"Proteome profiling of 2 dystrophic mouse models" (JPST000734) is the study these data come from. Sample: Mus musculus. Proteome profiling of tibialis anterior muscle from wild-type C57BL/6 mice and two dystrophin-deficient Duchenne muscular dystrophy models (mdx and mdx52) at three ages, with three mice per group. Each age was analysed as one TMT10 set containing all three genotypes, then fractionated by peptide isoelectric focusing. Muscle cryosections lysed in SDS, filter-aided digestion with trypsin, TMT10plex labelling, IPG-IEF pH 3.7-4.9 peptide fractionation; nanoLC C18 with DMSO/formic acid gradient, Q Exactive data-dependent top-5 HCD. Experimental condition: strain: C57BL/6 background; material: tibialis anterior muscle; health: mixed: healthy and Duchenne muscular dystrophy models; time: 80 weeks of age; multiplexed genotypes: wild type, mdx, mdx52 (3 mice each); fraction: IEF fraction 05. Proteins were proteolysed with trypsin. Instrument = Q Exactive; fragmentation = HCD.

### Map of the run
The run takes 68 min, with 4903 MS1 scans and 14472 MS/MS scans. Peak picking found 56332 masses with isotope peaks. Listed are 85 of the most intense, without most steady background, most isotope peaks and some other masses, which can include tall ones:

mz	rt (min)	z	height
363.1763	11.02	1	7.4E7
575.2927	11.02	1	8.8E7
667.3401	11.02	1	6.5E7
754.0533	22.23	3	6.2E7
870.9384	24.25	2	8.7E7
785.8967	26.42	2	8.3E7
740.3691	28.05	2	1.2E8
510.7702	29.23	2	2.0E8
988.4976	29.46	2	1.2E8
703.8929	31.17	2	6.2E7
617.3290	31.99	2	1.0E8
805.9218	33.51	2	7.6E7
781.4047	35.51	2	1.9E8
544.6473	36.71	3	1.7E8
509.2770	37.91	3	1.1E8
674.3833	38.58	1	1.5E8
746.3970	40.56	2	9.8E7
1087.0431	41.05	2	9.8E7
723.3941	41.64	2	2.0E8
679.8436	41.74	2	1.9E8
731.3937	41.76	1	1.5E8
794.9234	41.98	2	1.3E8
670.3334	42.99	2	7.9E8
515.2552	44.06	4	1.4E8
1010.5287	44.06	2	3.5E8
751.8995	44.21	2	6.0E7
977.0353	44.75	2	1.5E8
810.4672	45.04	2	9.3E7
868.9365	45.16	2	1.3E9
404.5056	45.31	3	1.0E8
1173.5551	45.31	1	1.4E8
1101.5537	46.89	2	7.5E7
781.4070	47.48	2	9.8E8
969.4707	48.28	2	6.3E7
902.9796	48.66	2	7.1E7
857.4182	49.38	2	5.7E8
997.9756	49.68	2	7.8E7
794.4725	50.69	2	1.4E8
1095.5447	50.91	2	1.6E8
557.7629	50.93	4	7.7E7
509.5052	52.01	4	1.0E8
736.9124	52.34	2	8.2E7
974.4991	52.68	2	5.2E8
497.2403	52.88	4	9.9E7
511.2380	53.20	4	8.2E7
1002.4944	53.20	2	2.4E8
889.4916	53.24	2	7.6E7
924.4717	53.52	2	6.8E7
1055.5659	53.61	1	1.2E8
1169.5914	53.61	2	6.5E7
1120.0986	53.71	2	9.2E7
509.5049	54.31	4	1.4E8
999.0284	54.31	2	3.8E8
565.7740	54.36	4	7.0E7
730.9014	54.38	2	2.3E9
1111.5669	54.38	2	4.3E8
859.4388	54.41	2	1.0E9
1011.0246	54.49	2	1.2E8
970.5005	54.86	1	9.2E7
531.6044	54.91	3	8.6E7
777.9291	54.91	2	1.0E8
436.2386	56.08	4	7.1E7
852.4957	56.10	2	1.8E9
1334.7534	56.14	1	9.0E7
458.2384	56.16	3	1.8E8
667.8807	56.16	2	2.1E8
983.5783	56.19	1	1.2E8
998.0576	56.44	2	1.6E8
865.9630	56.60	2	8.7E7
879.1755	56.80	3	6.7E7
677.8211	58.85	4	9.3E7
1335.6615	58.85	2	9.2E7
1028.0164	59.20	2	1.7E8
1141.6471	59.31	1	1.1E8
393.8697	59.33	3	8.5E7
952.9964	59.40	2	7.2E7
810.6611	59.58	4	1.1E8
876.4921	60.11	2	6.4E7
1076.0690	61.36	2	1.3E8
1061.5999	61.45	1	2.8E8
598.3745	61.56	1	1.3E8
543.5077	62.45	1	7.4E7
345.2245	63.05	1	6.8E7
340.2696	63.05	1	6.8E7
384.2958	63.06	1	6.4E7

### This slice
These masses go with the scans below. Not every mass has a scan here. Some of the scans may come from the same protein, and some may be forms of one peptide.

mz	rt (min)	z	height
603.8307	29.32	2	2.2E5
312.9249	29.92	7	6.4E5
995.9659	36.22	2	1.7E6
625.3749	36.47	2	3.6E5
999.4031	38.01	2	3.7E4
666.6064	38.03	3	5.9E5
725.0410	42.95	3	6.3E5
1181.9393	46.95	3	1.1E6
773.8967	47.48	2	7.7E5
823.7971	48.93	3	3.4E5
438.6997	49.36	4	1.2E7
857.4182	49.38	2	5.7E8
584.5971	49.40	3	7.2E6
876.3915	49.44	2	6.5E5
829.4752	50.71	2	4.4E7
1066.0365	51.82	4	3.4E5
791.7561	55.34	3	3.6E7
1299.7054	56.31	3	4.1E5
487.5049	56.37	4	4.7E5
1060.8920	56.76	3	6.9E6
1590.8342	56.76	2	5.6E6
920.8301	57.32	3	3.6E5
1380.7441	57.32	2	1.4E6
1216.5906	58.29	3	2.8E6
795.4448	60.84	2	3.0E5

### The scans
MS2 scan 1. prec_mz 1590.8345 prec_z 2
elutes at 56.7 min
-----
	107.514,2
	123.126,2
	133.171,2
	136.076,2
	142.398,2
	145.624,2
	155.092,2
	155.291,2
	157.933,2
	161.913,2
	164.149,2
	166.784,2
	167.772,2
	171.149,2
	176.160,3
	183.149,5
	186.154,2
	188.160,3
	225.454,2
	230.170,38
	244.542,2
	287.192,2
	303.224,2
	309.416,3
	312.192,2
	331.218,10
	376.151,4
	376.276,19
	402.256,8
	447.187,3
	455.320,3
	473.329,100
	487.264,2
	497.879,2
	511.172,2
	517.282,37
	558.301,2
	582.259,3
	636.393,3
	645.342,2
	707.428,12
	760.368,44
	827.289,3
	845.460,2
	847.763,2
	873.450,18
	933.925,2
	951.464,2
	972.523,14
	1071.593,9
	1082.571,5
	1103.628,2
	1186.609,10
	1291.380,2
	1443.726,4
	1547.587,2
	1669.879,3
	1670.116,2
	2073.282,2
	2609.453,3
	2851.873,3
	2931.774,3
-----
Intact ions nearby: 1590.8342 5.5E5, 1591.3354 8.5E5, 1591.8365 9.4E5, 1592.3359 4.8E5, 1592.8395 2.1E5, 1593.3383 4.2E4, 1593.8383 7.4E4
Ion assignments: [(376.276, "y1"), (473.329, "y2"), (636.393, "y3"), (707.428, "y4"), (1082.571, "y7"), (331.218, "b1"), (402.256, "b2"), (517.282, "b3"), (645.342, "b4"), (760.368, "b5"), (873.450, "b6"), (972.523, "b7"), (1071.593, "b8"), (1186.609, "b9"), (455.320, "y2-H2O"), (303.224, "a1"), (845.460, "a6"), (312.192, "internal-PLT"), (376.151, "internal-PYD"), (447.187, "internal-PYDA"), (136.076, "Y immonium"), (230.170, "tag ion")]
Match: [+229.1629]-TADQDLVVDAGQPLTM[+15.9949]VVPYDAYPK[+229.1629]
P(correct): 99%

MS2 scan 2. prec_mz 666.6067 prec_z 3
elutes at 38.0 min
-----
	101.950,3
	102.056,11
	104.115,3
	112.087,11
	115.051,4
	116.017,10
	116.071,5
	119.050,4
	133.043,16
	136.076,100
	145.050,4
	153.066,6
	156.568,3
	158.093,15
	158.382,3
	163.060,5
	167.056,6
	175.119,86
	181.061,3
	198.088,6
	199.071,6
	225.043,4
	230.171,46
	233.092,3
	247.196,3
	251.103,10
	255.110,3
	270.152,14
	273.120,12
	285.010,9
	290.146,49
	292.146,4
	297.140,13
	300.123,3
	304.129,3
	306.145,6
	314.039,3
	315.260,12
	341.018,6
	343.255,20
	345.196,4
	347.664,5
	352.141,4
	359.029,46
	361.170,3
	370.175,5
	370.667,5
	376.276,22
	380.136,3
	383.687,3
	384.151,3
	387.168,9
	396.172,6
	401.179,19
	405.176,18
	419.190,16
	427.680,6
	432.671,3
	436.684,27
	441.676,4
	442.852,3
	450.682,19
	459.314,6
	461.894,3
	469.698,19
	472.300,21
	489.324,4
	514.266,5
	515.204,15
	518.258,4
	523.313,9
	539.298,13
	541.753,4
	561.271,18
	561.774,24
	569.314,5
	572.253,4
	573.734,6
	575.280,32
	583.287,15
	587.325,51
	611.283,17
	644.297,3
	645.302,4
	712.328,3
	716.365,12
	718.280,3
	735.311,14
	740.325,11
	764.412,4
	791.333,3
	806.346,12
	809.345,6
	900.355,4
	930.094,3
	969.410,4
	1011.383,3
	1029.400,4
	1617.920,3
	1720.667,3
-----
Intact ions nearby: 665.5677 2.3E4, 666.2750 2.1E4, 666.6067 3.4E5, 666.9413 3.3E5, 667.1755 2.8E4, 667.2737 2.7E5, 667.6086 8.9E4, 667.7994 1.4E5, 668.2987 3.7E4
Ion assignments: [(175.119, "y1"), (290.146, "y2"), (419.190, "y3"), (518.258, "y4"), (575.280, "y5"), (735.311, "y6"), (806.346, "y7"), (969.410, "y8"), (343.255, "b1"), (472.300, "b2"), (611.283, "b3"), (740.325, "b4"), (900.355, "b5"), (1029.400, "b6"), (158.093, "y1-NH3"), (273.120, "y2-NH3"), (401.179, "y3-H2O"), (718.280, "y6-NH3"), (1011.383, "b6-H2O"), (315.260, "a1"), (583.287, "a3"), (712.328, "a4"), (102.056, "E immonium"), (112.087, "R-NH3 immonium"), (133.043, "C(cam) immonium"), (136.076, "Y immonium"), (230.171, "tag ion")]
Match: [+229.1629]-LEDEC[+57.0215]EYAC[+57.0215]GVEDR plus an aluminium ion in place of three protons (+23.958 Da), site not determined
P(correct): 90%

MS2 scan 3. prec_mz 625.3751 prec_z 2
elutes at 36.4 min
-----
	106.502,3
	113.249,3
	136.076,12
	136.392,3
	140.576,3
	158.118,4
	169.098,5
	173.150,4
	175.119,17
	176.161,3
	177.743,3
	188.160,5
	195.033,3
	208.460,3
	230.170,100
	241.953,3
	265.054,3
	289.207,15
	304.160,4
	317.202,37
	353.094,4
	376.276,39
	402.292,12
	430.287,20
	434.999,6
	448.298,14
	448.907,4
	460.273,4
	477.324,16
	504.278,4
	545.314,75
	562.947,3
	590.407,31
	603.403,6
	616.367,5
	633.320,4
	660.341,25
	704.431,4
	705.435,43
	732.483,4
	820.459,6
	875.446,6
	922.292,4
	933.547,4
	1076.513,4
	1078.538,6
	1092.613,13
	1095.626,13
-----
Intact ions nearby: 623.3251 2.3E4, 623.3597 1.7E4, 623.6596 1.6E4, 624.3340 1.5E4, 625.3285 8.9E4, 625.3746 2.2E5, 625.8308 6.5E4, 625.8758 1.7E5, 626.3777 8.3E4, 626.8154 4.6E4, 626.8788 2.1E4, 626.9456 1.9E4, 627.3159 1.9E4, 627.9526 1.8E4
Ion assignments: [(376.276, "y1"), (477.324, "y2"), (590.407, "y3"), (705.435, "y4"), (820.459, "y5"), (933.547, "y6"), (317.202, "b1"), (430.287, "b2"), (545.314, "b3"), (660.341, "b4"), (289.207, "a1"), (402.292, "a2"), (616.367, "precursor-H2O++"), (230.170, "tag ion")]
Match: [+229.1629]-SLN[+0.9840]DITK[+229.1629]
P(correct): 99%

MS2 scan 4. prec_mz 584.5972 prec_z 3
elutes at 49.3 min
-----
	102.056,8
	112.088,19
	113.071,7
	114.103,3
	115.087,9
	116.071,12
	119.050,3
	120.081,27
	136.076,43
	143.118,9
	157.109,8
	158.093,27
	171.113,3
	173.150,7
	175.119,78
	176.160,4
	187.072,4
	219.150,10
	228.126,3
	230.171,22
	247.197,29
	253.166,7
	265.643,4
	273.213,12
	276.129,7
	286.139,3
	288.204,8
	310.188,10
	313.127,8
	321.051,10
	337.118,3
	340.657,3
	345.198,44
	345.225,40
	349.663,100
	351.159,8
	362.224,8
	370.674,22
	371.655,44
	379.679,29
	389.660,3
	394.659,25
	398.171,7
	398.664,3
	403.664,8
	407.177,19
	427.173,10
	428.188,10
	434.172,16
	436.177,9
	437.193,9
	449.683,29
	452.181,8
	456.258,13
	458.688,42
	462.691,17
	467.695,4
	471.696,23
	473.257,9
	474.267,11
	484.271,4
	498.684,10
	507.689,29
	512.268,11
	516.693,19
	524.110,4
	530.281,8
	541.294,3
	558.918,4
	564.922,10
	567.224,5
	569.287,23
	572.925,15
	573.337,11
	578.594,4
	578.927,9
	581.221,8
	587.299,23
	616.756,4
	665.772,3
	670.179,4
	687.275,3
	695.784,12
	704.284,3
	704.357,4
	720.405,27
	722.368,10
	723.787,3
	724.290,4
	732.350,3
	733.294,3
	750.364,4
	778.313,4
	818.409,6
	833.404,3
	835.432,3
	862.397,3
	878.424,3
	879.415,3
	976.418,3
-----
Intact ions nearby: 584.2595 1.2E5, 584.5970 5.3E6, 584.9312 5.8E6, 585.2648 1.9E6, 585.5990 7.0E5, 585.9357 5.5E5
Ion assignments: [(175.119, "y1"), (288.204, "y2"), (345.225, "y3"), (474.267, "y4"), (573.337, "y5"), (720.405, "y6"), (437.193, "y7++"), (345.198, "b1"), (473.257, "b2"), (530.281, "b3"), (587.299, "b4"), (750.364, "b5"), (879.415, "b6"), (157.109, "y1-H2O"), (158.093, "y1-NH3"), (456.258, "y4-H2O"), (428.188, "y7-H2O++"), (695.784, "y12-NH3++"), (512.268, "b3-H2O"), (569.287, "b4-H2O"), (732.350, "b5-H2O"), (722.368, "a5"), (578.594, "precursor-H2O+++"), (578.927, "precursor-NH3+++"), (286.139, "internal-VEG"), (102.056, "E immonium"), (112.088, "R-NH3 immonium"), (120.081, "F immonium"), (136.076, "Y immonium"), (230.171, "tag ion")]
Match: [+229.1629]-DQGGYEDFVEGLR + a calcium ion in place of two protons (+37.947 Da) (site open)
P(correct): 90%

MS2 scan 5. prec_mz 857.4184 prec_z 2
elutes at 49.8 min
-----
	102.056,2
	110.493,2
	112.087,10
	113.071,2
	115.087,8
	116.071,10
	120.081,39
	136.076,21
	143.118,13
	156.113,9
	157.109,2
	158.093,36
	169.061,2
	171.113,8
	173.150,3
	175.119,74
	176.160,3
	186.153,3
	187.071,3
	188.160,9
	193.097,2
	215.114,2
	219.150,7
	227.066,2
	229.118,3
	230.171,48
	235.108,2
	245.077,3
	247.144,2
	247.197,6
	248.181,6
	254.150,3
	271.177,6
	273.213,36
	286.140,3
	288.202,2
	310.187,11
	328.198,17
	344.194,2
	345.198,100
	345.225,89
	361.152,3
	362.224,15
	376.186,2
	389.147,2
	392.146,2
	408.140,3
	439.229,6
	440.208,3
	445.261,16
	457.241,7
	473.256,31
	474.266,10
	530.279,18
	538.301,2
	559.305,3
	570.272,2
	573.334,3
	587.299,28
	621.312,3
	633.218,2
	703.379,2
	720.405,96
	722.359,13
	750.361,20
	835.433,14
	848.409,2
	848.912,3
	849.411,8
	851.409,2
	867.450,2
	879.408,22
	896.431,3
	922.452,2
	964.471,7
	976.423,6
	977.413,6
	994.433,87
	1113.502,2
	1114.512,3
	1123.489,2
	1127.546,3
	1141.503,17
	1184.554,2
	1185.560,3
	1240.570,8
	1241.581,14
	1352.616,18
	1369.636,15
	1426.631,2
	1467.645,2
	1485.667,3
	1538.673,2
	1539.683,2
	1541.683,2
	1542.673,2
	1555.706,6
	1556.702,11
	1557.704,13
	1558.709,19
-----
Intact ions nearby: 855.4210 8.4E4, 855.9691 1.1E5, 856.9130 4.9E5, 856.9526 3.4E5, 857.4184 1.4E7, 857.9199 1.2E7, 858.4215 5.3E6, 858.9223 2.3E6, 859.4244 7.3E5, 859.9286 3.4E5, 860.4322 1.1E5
Against scan 4, this peptide measures about 37.95 Da lighter. Shared peaks include that scan's b5, b6, y1, y2, y3, y4, y5 and y6.
Ion assignments: [(175.119, "y1"), (288.202, "y2"), (345.225, "y3"), (474.266, "y4"), (573.334, "y5"), (720.405, "y6"), (835.433, "y7"), (964.471, "y8"), (1127.546, "y9"), (1184.554, "y10"), (1241.581, "y11"), (345.198, "b1"), (473.256, "b2"), (530.279, "b3"), (587.299, "b4"), (750.361, "b5"), (879.408, "b6"), (994.433, "b7"), (1141.503, "b8"), (1240.570, "b9"), (1426.631, "b11"), (157.109, "y1-H2O"), (158.093, "y1-NH3"), (271.177, "y2-NH3"), (328.198, "y3-NH3"), (457.241, "y4-NH3"), (703.379, "y6-NH3"), (1352.616, "y12-NH3"), (570.272, "b4-NH3"), (976.423, "b7-H2O"), (977.413, "b7-NH3"), (1123.489, "b8-H2O"), (445.261, "a2"), (559.305, "a4"), (851.409, "a6"), (1113.502, "a8"), (848.409, "precursor-H2O++"), (848.912, "precursor-NH3++"), (143.118, "internal-GL-CO"), (169.061, "internal-EG-H2O"), (171.113, "internal-GL"), (187.071, "internal-EG"), (219.150, "internal-FV-CO"), (227.066, "internal-ED-H2O"), (229.118, "internal-VE"), (245.077, "internal-ED"), (247.144, "internal-FV"), (286.140, "internal-VEG"), (376.186, "internal-FVE"), (392.146, "internal-EDF"), (408.140, "internal-YED"), (102.056, "E immonium"), (112.087, "R-NH3 immonium"), (120.081, "F immonium"), (136.076, "Y immonium"), (230.171, "tag ion"), (1114.512, "a8 M+1")]
Match: [+229.1629]-DQGGYEDFVEGLR
P(correct): 99%

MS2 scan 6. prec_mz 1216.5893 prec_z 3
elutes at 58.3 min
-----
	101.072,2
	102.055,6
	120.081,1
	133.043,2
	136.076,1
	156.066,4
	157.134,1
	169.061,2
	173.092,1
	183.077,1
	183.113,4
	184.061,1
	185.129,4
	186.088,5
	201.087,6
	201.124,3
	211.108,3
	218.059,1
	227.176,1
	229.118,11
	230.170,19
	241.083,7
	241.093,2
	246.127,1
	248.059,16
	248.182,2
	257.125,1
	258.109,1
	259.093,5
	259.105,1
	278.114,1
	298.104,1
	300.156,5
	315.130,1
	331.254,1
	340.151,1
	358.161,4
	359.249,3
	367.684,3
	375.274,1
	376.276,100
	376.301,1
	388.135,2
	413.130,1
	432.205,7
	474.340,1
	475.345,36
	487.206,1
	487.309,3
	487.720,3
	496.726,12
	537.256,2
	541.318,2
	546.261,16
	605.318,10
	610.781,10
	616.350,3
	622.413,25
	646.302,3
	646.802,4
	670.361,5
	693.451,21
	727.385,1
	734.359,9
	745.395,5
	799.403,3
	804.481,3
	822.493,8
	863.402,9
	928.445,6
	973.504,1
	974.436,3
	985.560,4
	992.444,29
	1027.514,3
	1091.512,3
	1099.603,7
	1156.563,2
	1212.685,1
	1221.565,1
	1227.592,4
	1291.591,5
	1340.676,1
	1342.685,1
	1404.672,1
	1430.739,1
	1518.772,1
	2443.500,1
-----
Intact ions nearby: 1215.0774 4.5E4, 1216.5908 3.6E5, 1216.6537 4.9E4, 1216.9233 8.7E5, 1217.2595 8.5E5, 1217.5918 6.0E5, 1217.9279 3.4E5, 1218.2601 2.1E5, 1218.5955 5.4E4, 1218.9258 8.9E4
Ion assignments: [(376.276, "y1"), (475.345, "y2"), (622.413, "y3"), (693.451, "y4"), (822.493, "y5"), (985.560, "y6"), (1099.603, "y7"), (1212.685, "y8"), (605.318, "b2"), (734.359, "b3"), (367.684, "b3++"), (863.402, "b4"), (432.205, "b4++"), (992.444, "b5"), (496.726, "b5++"), (1091.512, "b6"), (546.261, "b6++"), (610.781, "b7++"), (1291.591, "b8"), (646.302, "b8++"), (1404.672, "b9"), (359.249, "y1-NH3"), (804.481, "y5-H2O"), (541.318, "b2-CH4SO"), (670.361, "b3-CH4SO"), (799.403, "b4-CH4SO"), (928.445, "b5-CH4SO"), (974.436, "b5-H2O"), (487.720, "b5-H2O++"), (1027.514, "b6-CH4SO"), (537.256, "b6-H2O++"), (1156.563, "b7-CH4SO"), (1227.592, "b8-CH4SO"), (1340.676, "b9-CH4SO"), (157.134, "internal-AL-CO"), (173.092, "internal-EA-CO"), (183.077, "internal-EA-H2O"), (185.129, "internal-AL"), (186.088, "internal-GQ"), (201.087, "internal-EA"), (201.124, "internal-EV-CO"), (211.108, "internal-EV-H2O"), (218.059, "internal-GC[+57.0215]"), (227.176, "internal-LL"), (229.118, "internal-EV"), (241.083, "internal-EE-H2O"), (241.093, "internal-SNG-H2O"), (257.125, "internal-AGQ"), (258.109, "internal-QE"), (259.093, "internal-EE"), (259.105, "internal-SNG"), (278.114, "internal-NY"), (300.156, "internal-VEA"), (315.130, "internal-GQE"), (340.151, "internal-K[+100.0160]E-H2O"), (358.161, "internal-K[+100.0160]E"), (388.135, "internal-EEE"), (487.206, "internal-K[+100.0160]EE"), (101.072, "Q immonium"), (102.055, "E immonium"), (120.081, "F immonium"), (133.043, "C(cam) immonium"), (136.076, "Y immonium"), (230.170, "tag ion"), (646.802, "b8++ M+1")]
Match: [+229.1629]-M[+15.9949]K[+100.0160]EEEVEALLAGQEDSNGC[+57.0215]INYEAFVK[+229.1629]
P(correct): 90%

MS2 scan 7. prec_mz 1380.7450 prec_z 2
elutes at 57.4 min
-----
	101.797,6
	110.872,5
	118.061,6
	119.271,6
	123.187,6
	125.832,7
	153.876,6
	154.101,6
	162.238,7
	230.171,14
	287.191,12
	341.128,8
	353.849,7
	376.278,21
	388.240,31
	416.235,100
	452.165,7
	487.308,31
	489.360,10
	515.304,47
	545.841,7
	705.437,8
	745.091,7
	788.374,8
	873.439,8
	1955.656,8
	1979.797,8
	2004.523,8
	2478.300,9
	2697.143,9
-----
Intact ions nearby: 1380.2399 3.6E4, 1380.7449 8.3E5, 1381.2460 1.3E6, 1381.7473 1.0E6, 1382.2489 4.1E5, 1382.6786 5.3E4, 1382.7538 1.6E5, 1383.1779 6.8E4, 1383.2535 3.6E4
Ion assignments: [(376.278, "y1"), (489.360, "y2"), (705.437, "y4"), (287.191, "b1"), (416.235, "b2"), (515.304, "b3"), (873.439, "b6"), (388.240, "a2"), (487.308, "a3"), (230.171, "tag ion")]
Match: [+229.1629]-GEVPC[+57.0215]TVTTASPLDDAVLSELK[+229.1629]
P(correct): 90%

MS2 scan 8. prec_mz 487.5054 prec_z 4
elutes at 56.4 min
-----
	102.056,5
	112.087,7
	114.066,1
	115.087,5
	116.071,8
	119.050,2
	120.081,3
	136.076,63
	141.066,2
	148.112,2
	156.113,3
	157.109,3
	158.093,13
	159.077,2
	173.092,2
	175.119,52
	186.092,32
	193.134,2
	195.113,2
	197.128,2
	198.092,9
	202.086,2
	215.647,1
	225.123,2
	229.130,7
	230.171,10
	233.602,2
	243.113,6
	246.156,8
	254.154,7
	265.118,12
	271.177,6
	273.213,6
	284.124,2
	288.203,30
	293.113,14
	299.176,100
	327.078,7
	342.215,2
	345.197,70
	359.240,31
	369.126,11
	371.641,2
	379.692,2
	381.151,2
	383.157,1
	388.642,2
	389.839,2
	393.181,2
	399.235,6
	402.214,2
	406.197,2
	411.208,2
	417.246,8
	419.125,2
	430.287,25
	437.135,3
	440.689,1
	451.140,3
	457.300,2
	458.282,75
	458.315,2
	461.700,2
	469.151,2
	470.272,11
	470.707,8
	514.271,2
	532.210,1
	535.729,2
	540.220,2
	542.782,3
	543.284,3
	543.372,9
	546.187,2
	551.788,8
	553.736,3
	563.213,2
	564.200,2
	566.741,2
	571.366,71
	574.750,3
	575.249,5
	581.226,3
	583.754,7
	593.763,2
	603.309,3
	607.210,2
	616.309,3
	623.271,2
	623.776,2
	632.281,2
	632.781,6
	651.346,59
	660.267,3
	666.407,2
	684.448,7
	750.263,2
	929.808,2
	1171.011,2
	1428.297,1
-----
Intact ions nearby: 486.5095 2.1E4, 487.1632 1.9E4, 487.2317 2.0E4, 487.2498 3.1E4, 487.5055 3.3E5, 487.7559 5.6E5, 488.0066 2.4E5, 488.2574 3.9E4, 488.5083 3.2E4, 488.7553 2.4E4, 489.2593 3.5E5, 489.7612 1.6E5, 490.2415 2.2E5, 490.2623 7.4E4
Ion assignments: [(175.119, "y1"), (288.203, "y2"), (417.246, "y3"), (603.309, "y5"), (470.707, "y8++"), (583.754, "y10++"), (632.281, "y11++"), (345.197, "b1"), (458.282, "b2"), (571.366, "b3"), (684.448, "b4"), (157.109, "y1-H2O"), (158.093, "y1-NH3"), (271.177, "y2-NH3"), (399.235, "y3-H2O"), (470.272, "y4-H2O"), (461.700, "y8-H2O++"), (574.750, "y10-H2O++"), (623.271, "y11-H2O++"), (430.287, "a2"), (543.372, "a3"), (195.113, "internal-PP"), (284.124, "internal-PEG"), (564.200, "internal-PEGE[+37.9469]L"), (102.056, "E immonium"), (112.087, "R-NH3 immonium"), (230.171, "tag ion"), (623.776, "y11-H2O++ M+1")]
Match: [+229.1629]-DILIPPEGELDAELR + a calcium ion in place of two protons (+37.947 Da) (site open)
P(correct): 90%

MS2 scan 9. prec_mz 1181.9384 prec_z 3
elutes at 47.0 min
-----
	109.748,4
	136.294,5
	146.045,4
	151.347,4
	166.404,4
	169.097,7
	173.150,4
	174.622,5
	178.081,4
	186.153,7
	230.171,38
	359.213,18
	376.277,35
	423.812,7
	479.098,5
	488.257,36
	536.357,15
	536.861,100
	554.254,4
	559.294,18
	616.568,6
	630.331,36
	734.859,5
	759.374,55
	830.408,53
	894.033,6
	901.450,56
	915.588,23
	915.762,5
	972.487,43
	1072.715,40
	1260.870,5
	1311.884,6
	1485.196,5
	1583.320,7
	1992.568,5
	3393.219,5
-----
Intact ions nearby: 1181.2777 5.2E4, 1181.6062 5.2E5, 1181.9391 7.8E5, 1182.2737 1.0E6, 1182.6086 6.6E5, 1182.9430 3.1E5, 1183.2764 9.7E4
Ion assignments: [(376.277, "y1"), (423.812, "y3++"), (1072.715, "y5"), (536.861, "y5++"), (359.213, "b1"), (488.257, "b2"), (559.294, "b3"), (630.331, "b4"), (759.374, "b5"), (830.408, "b6"), (901.450, "b7"), (972.487, "b8"), (169.097, "internal-AP"), (230.171, "tag ion")]
Match: [+229.1629]-EEAAEAAAPASQN[+0.9840]GDDLENLEDPEK[+229.1629]LK[+229.1629] selected as M+1
P(correct): 80%

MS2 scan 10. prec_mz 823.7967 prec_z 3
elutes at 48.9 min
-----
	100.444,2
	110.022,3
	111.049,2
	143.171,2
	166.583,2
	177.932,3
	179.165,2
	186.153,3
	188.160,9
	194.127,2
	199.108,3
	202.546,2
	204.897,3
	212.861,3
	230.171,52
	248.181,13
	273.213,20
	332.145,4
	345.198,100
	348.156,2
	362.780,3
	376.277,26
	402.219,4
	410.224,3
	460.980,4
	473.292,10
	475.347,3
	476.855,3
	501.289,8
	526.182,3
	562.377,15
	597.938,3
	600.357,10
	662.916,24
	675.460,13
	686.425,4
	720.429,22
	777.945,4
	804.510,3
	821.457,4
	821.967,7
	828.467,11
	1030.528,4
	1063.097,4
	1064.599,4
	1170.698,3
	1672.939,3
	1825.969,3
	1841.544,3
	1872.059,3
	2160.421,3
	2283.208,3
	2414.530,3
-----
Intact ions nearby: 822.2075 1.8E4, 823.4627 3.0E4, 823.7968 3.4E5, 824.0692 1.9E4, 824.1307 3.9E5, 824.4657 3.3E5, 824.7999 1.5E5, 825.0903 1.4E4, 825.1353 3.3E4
Ion assignments: [(376.277, "y1"), (475.347, "y2"), (562.377, "y3"), (675.460, "y4"), (804.510, "y5"), (662.916, "y7++"), (720.429, "y8++"), (777.945, "y9++"), (821.457, "y10++"), (1063.097, "y15++"), (345.198, "b1"), (402.219, "b2"), (501.289, "b3"), (600.357, "b4"), (828.467, "b6"), (1030.528, "b8"), (473.292, "a3"), (230.171, "tag ion"), (821.967, "y10++ M+1")]
Match: [+229.1629]-N[+0.9840]GVVLDSN[+0.9840]DK[+229.1629]YEISVK[+229.1629]
P(correct): 99%

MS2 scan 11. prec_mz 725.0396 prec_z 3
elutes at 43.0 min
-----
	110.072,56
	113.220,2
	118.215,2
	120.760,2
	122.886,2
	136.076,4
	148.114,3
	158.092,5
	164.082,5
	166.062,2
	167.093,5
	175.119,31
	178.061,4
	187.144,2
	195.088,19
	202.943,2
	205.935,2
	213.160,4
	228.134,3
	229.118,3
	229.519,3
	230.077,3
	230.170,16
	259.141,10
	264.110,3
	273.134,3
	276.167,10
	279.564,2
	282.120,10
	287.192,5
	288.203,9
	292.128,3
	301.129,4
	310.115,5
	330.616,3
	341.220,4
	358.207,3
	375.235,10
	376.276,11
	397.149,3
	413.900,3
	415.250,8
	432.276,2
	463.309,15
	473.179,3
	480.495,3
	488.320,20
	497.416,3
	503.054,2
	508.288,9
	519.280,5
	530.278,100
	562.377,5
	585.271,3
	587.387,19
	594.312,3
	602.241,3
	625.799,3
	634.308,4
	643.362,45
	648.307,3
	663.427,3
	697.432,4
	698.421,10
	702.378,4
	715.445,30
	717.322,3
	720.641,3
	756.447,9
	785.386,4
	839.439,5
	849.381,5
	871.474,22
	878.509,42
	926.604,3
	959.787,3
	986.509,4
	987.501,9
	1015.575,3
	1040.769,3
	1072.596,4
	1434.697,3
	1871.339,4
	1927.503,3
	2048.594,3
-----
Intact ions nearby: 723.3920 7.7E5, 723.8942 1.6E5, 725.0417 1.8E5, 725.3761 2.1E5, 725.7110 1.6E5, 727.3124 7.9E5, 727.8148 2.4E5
Ion assignments: [(175.119, "y1"), (276.167, "y2"), (375.235, "y3"), (488.320, "y4"), (587.387, "y5"), (715.445, "y6"), (878.509, "y7"), (1015.575, "y8"), (508.288, "y8++"), (1072.596, "y9"), (594.312, "y10++"), (287.192, "b1"), (415.250, "b2"), (530.278, "b3"), (643.362, "b4"), (756.447, "b5"), (871.474, "b6"), (986.509, "b7"), (648.307, "b10++"), (158.092, "y1-NH3"), (259.141, "y2-NH3"), (358.207, "y3-NH3"), (697.432, "y6-H2O"), (698.421, "y6-NH3"), (167.093, "internal-GH-CO"), (195.088, "internal-GH"), (213.160, "internal-VI"), (228.134, "internal-QV"), (229.118, "internal-DL"), (273.134, "internal-HY-CO"), (292.128, "internal-YQ"), (301.129, "internal-HY"), (310.115, "internal-N[+0.9840]GH"), (341.220, "internal-QVI"), (473.179, "internal-N[+0.9840]GHY"), (110.072, "H immonium"), (136.076, "Y immonium"), (230.170, "tag ion")]
Match: [+229.1629]-GQDLIDN[+0.9840]N[+0.9840]GHYQVIVTR
P(correct): 99%

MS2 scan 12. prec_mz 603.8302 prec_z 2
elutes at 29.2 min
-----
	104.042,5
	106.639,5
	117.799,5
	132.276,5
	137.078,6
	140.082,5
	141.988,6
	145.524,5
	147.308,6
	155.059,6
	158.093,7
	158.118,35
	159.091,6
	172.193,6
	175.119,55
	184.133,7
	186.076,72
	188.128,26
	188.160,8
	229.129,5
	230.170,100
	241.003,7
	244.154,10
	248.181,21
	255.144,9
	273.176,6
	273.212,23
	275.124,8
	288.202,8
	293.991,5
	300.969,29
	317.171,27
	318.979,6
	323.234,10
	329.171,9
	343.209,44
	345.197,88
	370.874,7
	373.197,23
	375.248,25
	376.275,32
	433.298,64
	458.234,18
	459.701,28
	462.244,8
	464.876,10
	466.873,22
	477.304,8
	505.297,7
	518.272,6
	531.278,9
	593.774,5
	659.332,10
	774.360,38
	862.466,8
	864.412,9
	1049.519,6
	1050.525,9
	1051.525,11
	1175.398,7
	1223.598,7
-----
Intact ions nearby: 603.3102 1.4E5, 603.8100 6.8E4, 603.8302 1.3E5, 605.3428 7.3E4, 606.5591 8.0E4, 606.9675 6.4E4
Ion assignments: nothing assigned
Match: unidentified

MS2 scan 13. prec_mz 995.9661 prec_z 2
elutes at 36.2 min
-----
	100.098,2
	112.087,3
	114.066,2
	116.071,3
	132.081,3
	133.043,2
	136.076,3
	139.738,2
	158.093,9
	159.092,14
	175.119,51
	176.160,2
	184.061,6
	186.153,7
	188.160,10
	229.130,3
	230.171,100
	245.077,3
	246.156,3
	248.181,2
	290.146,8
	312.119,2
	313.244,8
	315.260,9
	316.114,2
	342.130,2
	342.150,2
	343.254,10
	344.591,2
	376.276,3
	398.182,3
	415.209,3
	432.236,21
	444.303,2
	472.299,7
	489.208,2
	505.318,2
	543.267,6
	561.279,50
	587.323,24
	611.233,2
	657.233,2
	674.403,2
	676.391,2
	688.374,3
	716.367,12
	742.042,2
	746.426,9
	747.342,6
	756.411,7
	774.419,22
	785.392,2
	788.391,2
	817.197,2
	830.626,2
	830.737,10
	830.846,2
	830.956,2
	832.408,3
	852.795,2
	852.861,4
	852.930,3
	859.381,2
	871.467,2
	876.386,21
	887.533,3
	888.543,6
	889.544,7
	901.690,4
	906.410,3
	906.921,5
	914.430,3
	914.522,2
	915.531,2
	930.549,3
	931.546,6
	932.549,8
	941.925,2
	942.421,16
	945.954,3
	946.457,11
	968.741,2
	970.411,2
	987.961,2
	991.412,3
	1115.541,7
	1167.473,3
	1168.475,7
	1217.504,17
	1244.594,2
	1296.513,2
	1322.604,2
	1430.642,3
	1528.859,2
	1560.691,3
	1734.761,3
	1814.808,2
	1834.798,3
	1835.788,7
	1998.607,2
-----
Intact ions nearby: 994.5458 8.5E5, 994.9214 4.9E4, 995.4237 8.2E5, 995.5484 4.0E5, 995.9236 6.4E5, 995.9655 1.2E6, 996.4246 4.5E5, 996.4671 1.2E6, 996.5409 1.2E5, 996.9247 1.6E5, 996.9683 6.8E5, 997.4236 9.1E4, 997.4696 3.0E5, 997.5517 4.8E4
Ion assignments: [(175.119, "y1"), (246.156, "y2"), (432.236, "y3"), (561.279, "y4"), (747.342, "y6"), (876.386, "y7"), (991.412, "y8"), (1217.504, "y10"), (774.419, "b4"), (871.467, "b5"), (1115.541, "b7"), (1244.594, "b8"), (1430.642, "b10"), (158.093, "y1-NH3"), (229.130, "y2-NH3"), (415.209, "y3-NH3"), (543.267, "y4-H2O"), (756.411, "b4-H2O"), (746.426, "a4"), (316.114, "internal-DEA"), (342.130, "internal-PED"), (657.233, "internal-PEDEAD"), (112.087, "R-NH3 immonium"), (159.092, "W immonium"), (230.171, "tag ion")]
Match: [+229.1629]-TQSK[+100.0160]PEDEADEWAR
P(correct): 85%

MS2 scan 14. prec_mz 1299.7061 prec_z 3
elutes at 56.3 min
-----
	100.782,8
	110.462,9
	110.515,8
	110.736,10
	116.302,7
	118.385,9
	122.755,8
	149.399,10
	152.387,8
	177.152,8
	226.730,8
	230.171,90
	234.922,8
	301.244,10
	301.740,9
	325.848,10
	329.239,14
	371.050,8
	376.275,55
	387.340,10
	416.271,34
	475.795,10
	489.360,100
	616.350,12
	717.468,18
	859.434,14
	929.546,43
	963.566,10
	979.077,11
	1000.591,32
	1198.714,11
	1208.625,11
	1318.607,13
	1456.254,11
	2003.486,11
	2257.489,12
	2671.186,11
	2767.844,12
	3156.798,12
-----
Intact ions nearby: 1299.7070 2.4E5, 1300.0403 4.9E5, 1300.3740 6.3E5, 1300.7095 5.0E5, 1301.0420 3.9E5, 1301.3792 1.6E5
Ion assignments: [(376.275, "y1"), (489.360, "y2"), (717.468, "y4"), (929.546, "y6"), (1000.591, "y7"), (1198.714, "y9"), (329.239, "b1"), (416.271, "b2"), (616.350, "b4"), (859.434, "b6"), (301.244, "a1"), (230.171, "tag ion")]
Match: [+229.1629]-VSAENENGEGTPSEIVVVAK[+229.1629]DDVVAPDLDLK[+229.1629]
P(correct): 90%

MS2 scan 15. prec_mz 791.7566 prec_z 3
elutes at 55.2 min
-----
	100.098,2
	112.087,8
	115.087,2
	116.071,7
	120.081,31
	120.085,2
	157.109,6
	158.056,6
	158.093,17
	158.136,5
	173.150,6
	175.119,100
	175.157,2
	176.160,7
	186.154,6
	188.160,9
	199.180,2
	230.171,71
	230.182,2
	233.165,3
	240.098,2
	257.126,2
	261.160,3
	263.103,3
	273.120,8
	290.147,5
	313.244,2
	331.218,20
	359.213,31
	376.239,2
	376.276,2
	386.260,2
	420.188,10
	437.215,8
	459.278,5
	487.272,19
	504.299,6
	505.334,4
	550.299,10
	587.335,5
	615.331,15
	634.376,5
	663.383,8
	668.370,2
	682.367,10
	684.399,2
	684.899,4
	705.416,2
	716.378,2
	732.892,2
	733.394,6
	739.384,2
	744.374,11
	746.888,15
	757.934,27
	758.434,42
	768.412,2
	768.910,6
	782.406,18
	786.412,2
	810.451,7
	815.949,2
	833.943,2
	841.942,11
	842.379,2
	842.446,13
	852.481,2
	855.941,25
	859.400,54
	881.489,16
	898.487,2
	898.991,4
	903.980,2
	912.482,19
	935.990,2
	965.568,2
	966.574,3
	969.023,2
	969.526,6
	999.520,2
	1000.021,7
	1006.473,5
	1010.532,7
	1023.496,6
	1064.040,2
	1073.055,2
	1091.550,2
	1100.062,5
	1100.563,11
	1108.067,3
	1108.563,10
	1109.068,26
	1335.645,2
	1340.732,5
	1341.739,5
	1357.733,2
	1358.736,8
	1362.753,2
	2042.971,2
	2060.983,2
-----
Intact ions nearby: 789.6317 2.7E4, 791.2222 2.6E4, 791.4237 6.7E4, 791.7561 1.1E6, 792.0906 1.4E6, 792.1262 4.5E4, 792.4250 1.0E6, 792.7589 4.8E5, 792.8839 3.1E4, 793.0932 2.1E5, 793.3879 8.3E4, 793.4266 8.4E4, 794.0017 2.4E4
Ion assignments: [(175.119, "y1"), (290.147, "y2"), (437.215, "y3"), (550.299, "y4"), (663.383, "y5"), (810.451, "y6"), (881.489, "y7"), (1010.532, "y8"), (684.399, "y9++"), (757.934, "y10++"), (359.213, "b1"), (487.272, "b2"), (615.331, "b3"), (744.374, "b4"), (859.400, "b5"), (1006.473, "b6"), (682.367, "b7++"), (746.888, "b8++"), (782.406, "b9++"), (855.941, "b10++"), (912.482, "b11++"), (969.023, "b12++"), (157.109, "y1-H2O"), (158.093, "y1-NH3"), (273.120, "y2-NH3"), (420.188, "y3-NH3"), (999.520, "y14-NH3++"), (842.379, "b5-NH3"), (331.218, "a1"), (459.278, "a2"), (587.335, "a3"), (716.378, "a4"), (233.165, "internal-FL-CO"), (257.126, "internal-QQ"), (261.160, "internal-FL"), (263.103, "internal-DF"), (505.334, "internal-FK[+229.1629]"), (634.376, "internal-FK[+229.1629]E"), (705.416, "internal-FK[+229.1629]EA"), (112.087, "R-NH3 immonium"), (120.081, "F immonium"), (230.171, "tag ion"), (758.434, "y10++ M+1")]
Match: [+229.1629]-EQQEDFK[+229.1629]EAFLLFDR
P(correct): 99%

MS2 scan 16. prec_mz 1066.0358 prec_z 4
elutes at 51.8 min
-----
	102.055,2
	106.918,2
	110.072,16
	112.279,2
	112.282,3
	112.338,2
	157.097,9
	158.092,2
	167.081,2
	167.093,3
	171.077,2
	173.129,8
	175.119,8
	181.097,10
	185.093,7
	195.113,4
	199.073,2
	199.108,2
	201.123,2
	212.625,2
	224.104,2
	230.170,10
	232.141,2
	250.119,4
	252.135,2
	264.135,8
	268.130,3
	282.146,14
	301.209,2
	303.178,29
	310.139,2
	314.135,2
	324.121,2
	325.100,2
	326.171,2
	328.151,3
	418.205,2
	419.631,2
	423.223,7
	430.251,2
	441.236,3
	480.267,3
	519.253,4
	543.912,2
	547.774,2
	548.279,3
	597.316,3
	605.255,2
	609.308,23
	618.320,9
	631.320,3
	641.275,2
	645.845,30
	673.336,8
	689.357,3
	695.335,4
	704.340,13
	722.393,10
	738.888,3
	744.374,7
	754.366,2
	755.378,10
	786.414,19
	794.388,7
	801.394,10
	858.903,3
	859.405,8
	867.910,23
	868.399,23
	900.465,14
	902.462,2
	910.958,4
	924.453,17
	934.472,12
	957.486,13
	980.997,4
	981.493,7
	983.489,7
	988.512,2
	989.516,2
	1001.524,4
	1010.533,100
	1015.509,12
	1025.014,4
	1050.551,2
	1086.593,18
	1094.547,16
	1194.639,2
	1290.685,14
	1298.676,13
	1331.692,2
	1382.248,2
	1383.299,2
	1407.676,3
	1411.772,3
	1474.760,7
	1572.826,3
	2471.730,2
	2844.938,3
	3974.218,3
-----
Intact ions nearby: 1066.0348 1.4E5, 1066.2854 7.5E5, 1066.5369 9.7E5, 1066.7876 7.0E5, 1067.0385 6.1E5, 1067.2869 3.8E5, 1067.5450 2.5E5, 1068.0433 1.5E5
Ion assignments: [(175.119, "y1"), (232.141, "y2"), (303.178, "y3"), (418.205, "y4"), (519.253, "y5"), (618.320, "y6"), (755.378, "y7"), (983.489, "y9"), (597.316, "y11++"), (1290.685, "y12"), (645.845, "y12++"), (689.357, "y13++"), (1474.760, "y14"), (786.414, "y15++"), (301.209, "b1"), (430.251, "b2"), (673.336, "b4"), (744.374, "b5"), (801.394, "b6"), (900.465, "b7"), (957.486, "b8"), (1094.547, "b9"), (547.774, "b9++"), (1407.676, "b12"), (704.340, "b12++"), (867.910, "b15++"), (924.453, "b16++"), (980.997, "b17++"), (158.092, "y1-NH3"), (695.335, "b12-H2O++"), (794.388, "b14-H2O++"), (858.903, "b15-H2O++"), (859.405, "b15-NH3++"), (1015.509, "b18-H2O++"), (157.097, "internal-GV"), (167.081, "internal-PS-H2O"), (173.129, "internal-LS-CO"), (181.097, "internal-PT-H2O"), (185.093, "internal-PS"), (195.113, "internal-PP"), (199.108, "internal-PT"), (201.123, "internal-LS"), (264.135, "internal-SPP-H2O"), (282.146, "internal-SPP"), (310.139, "internal-EPT-H2O"), (314.135, "internal-PSE"), (326.171, "internal-PLD"), (328.151, "internal-EPT"), (423.223, "internal-PPLD"), (441.236, "internal-PTEI"), (641.275, "internal-PSEPTE"), (102.055, "E immonium"), (110.072, "H immonium"), (230.170, "tag ion"), (548.279, "b9++ M+1"), (981.493, "b17++ M+1")]
Match: [+229.1629]-AENEAGVGHPSEPTEILSIEDPTSPPSPPLDLHVTDAGR
P(correct): 99%

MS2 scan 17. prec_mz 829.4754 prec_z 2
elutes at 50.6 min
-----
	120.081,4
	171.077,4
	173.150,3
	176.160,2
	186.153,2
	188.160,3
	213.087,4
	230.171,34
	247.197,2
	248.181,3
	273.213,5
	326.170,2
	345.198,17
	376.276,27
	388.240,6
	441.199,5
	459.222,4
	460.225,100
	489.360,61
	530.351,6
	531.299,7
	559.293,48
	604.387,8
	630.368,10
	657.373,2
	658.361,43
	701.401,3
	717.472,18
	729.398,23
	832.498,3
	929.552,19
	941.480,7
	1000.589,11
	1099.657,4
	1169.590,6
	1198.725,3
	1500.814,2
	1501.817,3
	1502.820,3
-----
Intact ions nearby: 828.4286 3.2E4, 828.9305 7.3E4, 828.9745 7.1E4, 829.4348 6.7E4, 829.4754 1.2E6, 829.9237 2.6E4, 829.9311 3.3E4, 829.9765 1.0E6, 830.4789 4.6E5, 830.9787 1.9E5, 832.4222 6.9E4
Compared with scan 14, the neutral mass is about 2239.16 Da lighter. Shared peaks include that scan's y1, y2, y4, y6, y7 and y9.
Ion assignments: [(376.276, "y1"), (489.360, "y2"), (604.387, "y3"), (717.472, "y4"), (832.498, "y5"), (929.552, "y6"), (1000.589, "y7"), (1099.657, "y8"), (1198.725, "y9"), (345.198, "b1"), (460.225, "b2"), (559.293, "b3"), (658.361, "b4"), (729.398, "b5"), (941.480, "b7"), (1169.590, "b9"), (531.299, "a3"), (630.368, "a4"), (701.401, "a5"), (213.087, "internal-PD"), (326.170, "internal-PDL"), (441.199, "internal-PDLD"), (230.171, "tag ion")]
Match: [+229.1629]-DDVVAPDLDLK[+229.1629]
P(correct): 99%

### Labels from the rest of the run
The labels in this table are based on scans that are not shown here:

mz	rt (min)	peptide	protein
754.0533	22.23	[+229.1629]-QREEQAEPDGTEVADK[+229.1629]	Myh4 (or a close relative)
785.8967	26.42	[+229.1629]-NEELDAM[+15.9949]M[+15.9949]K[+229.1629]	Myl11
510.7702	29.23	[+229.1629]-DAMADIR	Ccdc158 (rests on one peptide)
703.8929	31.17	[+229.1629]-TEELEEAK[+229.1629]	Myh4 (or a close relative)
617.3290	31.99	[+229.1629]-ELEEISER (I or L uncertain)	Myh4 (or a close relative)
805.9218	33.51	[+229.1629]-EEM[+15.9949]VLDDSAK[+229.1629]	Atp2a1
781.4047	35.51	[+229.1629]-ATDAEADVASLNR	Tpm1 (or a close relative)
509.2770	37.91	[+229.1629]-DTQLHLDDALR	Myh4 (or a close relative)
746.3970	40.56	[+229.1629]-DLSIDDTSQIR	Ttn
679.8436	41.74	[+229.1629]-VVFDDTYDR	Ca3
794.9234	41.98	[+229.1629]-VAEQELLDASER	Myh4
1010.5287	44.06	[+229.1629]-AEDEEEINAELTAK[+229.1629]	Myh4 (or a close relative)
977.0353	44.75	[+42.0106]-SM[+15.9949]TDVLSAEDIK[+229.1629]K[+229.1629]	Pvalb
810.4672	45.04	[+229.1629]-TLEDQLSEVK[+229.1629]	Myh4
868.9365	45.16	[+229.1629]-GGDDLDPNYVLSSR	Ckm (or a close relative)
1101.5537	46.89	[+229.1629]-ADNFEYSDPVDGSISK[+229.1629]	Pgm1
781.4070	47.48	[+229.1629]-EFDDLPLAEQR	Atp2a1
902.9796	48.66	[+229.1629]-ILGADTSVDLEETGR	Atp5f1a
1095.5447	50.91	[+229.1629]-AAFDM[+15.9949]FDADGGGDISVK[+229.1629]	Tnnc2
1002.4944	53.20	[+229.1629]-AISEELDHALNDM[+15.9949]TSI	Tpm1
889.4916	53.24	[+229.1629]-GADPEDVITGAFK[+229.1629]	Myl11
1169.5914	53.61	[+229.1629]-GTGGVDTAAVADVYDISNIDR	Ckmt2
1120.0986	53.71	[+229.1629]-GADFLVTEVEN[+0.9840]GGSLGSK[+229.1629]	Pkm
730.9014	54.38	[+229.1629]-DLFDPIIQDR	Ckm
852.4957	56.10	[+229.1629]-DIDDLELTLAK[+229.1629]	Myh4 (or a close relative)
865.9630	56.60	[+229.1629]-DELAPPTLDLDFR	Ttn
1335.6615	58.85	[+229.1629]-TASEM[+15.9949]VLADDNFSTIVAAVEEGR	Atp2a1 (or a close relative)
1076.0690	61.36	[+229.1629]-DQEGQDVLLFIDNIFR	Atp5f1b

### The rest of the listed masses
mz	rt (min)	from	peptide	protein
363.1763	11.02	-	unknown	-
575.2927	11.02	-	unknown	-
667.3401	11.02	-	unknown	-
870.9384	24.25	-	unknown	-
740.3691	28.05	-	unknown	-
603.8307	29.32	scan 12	unknown	-
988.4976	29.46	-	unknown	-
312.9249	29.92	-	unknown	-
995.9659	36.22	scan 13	[+229.1629]-TQSK[+100.0160]PEDEADEWAR	Ldb3
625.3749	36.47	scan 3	[+229.1629]-SLN[+0.9840]DITK[+229.1629]	Atp5po
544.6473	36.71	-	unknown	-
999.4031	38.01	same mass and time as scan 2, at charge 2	[+229.1629]-LEDEC[+57.0215]EYAC[+57.0215]GVEDR with an aluminium ion in place of three protons (+23.958 Da) (unlocalised)	Ttn
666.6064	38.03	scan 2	[+229.1629]-LEDEC[+57.0215]EYAC[+57.0215]GVEDR with an aluminium ion in place of three protons (+23.958 Da) (unlocalised)	Ttn
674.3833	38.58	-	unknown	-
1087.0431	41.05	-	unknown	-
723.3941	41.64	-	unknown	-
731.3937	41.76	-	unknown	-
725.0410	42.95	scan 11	[+229.1629]-GQDLIDN[+0.9840]N[+0.9840]GHYQVIVTR	Ttn
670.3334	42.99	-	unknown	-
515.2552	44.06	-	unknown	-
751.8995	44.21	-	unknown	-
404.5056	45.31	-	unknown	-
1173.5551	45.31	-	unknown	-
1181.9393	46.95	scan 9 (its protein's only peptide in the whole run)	[+229.1629]-EEAAEAAAPASQN[+0.9840]GDDLENLEDPEK[+229.1629]LK[+229.1629] selected as M+1 (uncertain)	Apobec2, if the peptide is right (rests on one peptide)
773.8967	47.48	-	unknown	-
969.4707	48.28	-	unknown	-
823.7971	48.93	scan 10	[+229.1629]-N[+0.9840]GVVLDSN[+0.9840]DK[+229.1629]YEISVK[+229.1629]	Ttn
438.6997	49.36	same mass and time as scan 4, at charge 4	[+229.1629]-DQGGYEDFVEGLR, carrying a calcium ion in place of two protons (+37.947 Da) at an undetermined site	Myl1
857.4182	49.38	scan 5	[+229.1629]-DQGGYEDFVEGLR	Myl1
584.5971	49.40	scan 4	[+229.1629]-DQGGYEDFVEGLR with a calcium ion in place of two protons (+37.947 Da); the site is not settled	Myl1
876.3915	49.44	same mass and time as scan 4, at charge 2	[+229.1629]-DQGGYEDFVEGLR and a calcium ion in place of two protons (+37.947 Da), position not fixed by the fragments	Myl1
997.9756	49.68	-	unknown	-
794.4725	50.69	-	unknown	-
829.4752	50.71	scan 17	[+229.1629]-DDVVAPDLDLK[+229.1629]	Ttn
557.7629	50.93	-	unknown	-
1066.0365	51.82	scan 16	[+229.1629]-AENEAGVGHPSEPTEILSIEDPTSPPSPPLDLHVTDAGR	Ttn
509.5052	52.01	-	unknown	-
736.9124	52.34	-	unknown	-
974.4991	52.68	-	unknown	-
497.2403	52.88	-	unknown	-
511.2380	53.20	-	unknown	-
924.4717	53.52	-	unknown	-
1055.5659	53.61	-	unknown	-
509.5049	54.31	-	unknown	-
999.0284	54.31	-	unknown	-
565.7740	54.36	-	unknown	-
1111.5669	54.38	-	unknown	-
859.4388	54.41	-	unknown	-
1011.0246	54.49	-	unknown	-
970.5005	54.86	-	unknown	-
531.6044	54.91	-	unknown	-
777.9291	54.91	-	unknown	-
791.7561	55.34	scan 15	[+229.1629]-EQQEDFK[+229.1629]EAFLLFDR	Myl1
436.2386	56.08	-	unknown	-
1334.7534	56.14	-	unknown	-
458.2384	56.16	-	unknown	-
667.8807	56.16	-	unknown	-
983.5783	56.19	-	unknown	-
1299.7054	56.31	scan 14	[+229.1629]-VSAENENGEGTPSEIVVVAK[+229.1629]DDVVAPDLDLK[+229.1629]	Ttn
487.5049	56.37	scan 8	[+229.1629]-DILIPPEGELDAELR with a calcium ion in place of two protons (+37.947 Da) (unlocalised)	Ttn
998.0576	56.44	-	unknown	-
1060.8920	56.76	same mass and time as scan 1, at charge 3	[+229.1629]-TADQDLVVDAGQPLTM[+15.9949]VVPYDAYPK[+229.1629]	Ttn
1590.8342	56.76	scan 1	[+229.1629]-TADQDLVVDAGQPLTM[+15.9949]VVPYDAYPK[+229.1629]	Ttn
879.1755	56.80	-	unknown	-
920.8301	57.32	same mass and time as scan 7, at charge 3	[+229.1629]-GEVPC[+57.0215]TVTTASPLDDAVLSELK[+229.1629]	Atp5po
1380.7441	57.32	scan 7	[+229.1629]-GEVPC[+57.0215]TVTTASPLDDAVLSELK[+229.1629]	Atp5po
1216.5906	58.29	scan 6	[+229.1629]-M[+15.9949]K[+100.0160]EEEVEALLAGQEDSNGC[+57.0215]INYEAFVK[+229.1629]	Myl1
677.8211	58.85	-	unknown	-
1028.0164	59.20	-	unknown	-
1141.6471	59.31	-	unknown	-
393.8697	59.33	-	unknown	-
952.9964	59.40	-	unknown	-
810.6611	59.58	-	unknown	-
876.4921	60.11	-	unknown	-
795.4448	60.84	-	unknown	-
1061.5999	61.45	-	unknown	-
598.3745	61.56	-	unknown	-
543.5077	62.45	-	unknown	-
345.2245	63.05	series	likely a PEG-type polymer or detergent, one of a series with steps of C2H4O	-
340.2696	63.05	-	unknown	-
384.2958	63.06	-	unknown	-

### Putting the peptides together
- Scans 1, 2, 8, 10, 11, 14, 16 and 17: 8 peptides of Titin (Ttn, A2ASS6). These scans cover residues 2749-2764, 14675-14688, 14793-14817, 16049-16087, 21475-21489, 21744-21774 and 32853-32869 of its 35213 residues.
- Scans 3 and 7: 2 peptides of ATP synthase peripheral stalk subunit OSCP, mitochondrial (Atp5po, Q9DB20). These scans cover residues 91-97 and 137-158 of its 213 residues.
- Scans 4, 5, 6 and 15: 3 peptides of Myosin light chain 1/3, skeletal muscle isoform (Myl1, P05977). These scans cover residues 44-58, 119-131 and 157-183 of its 188 residues.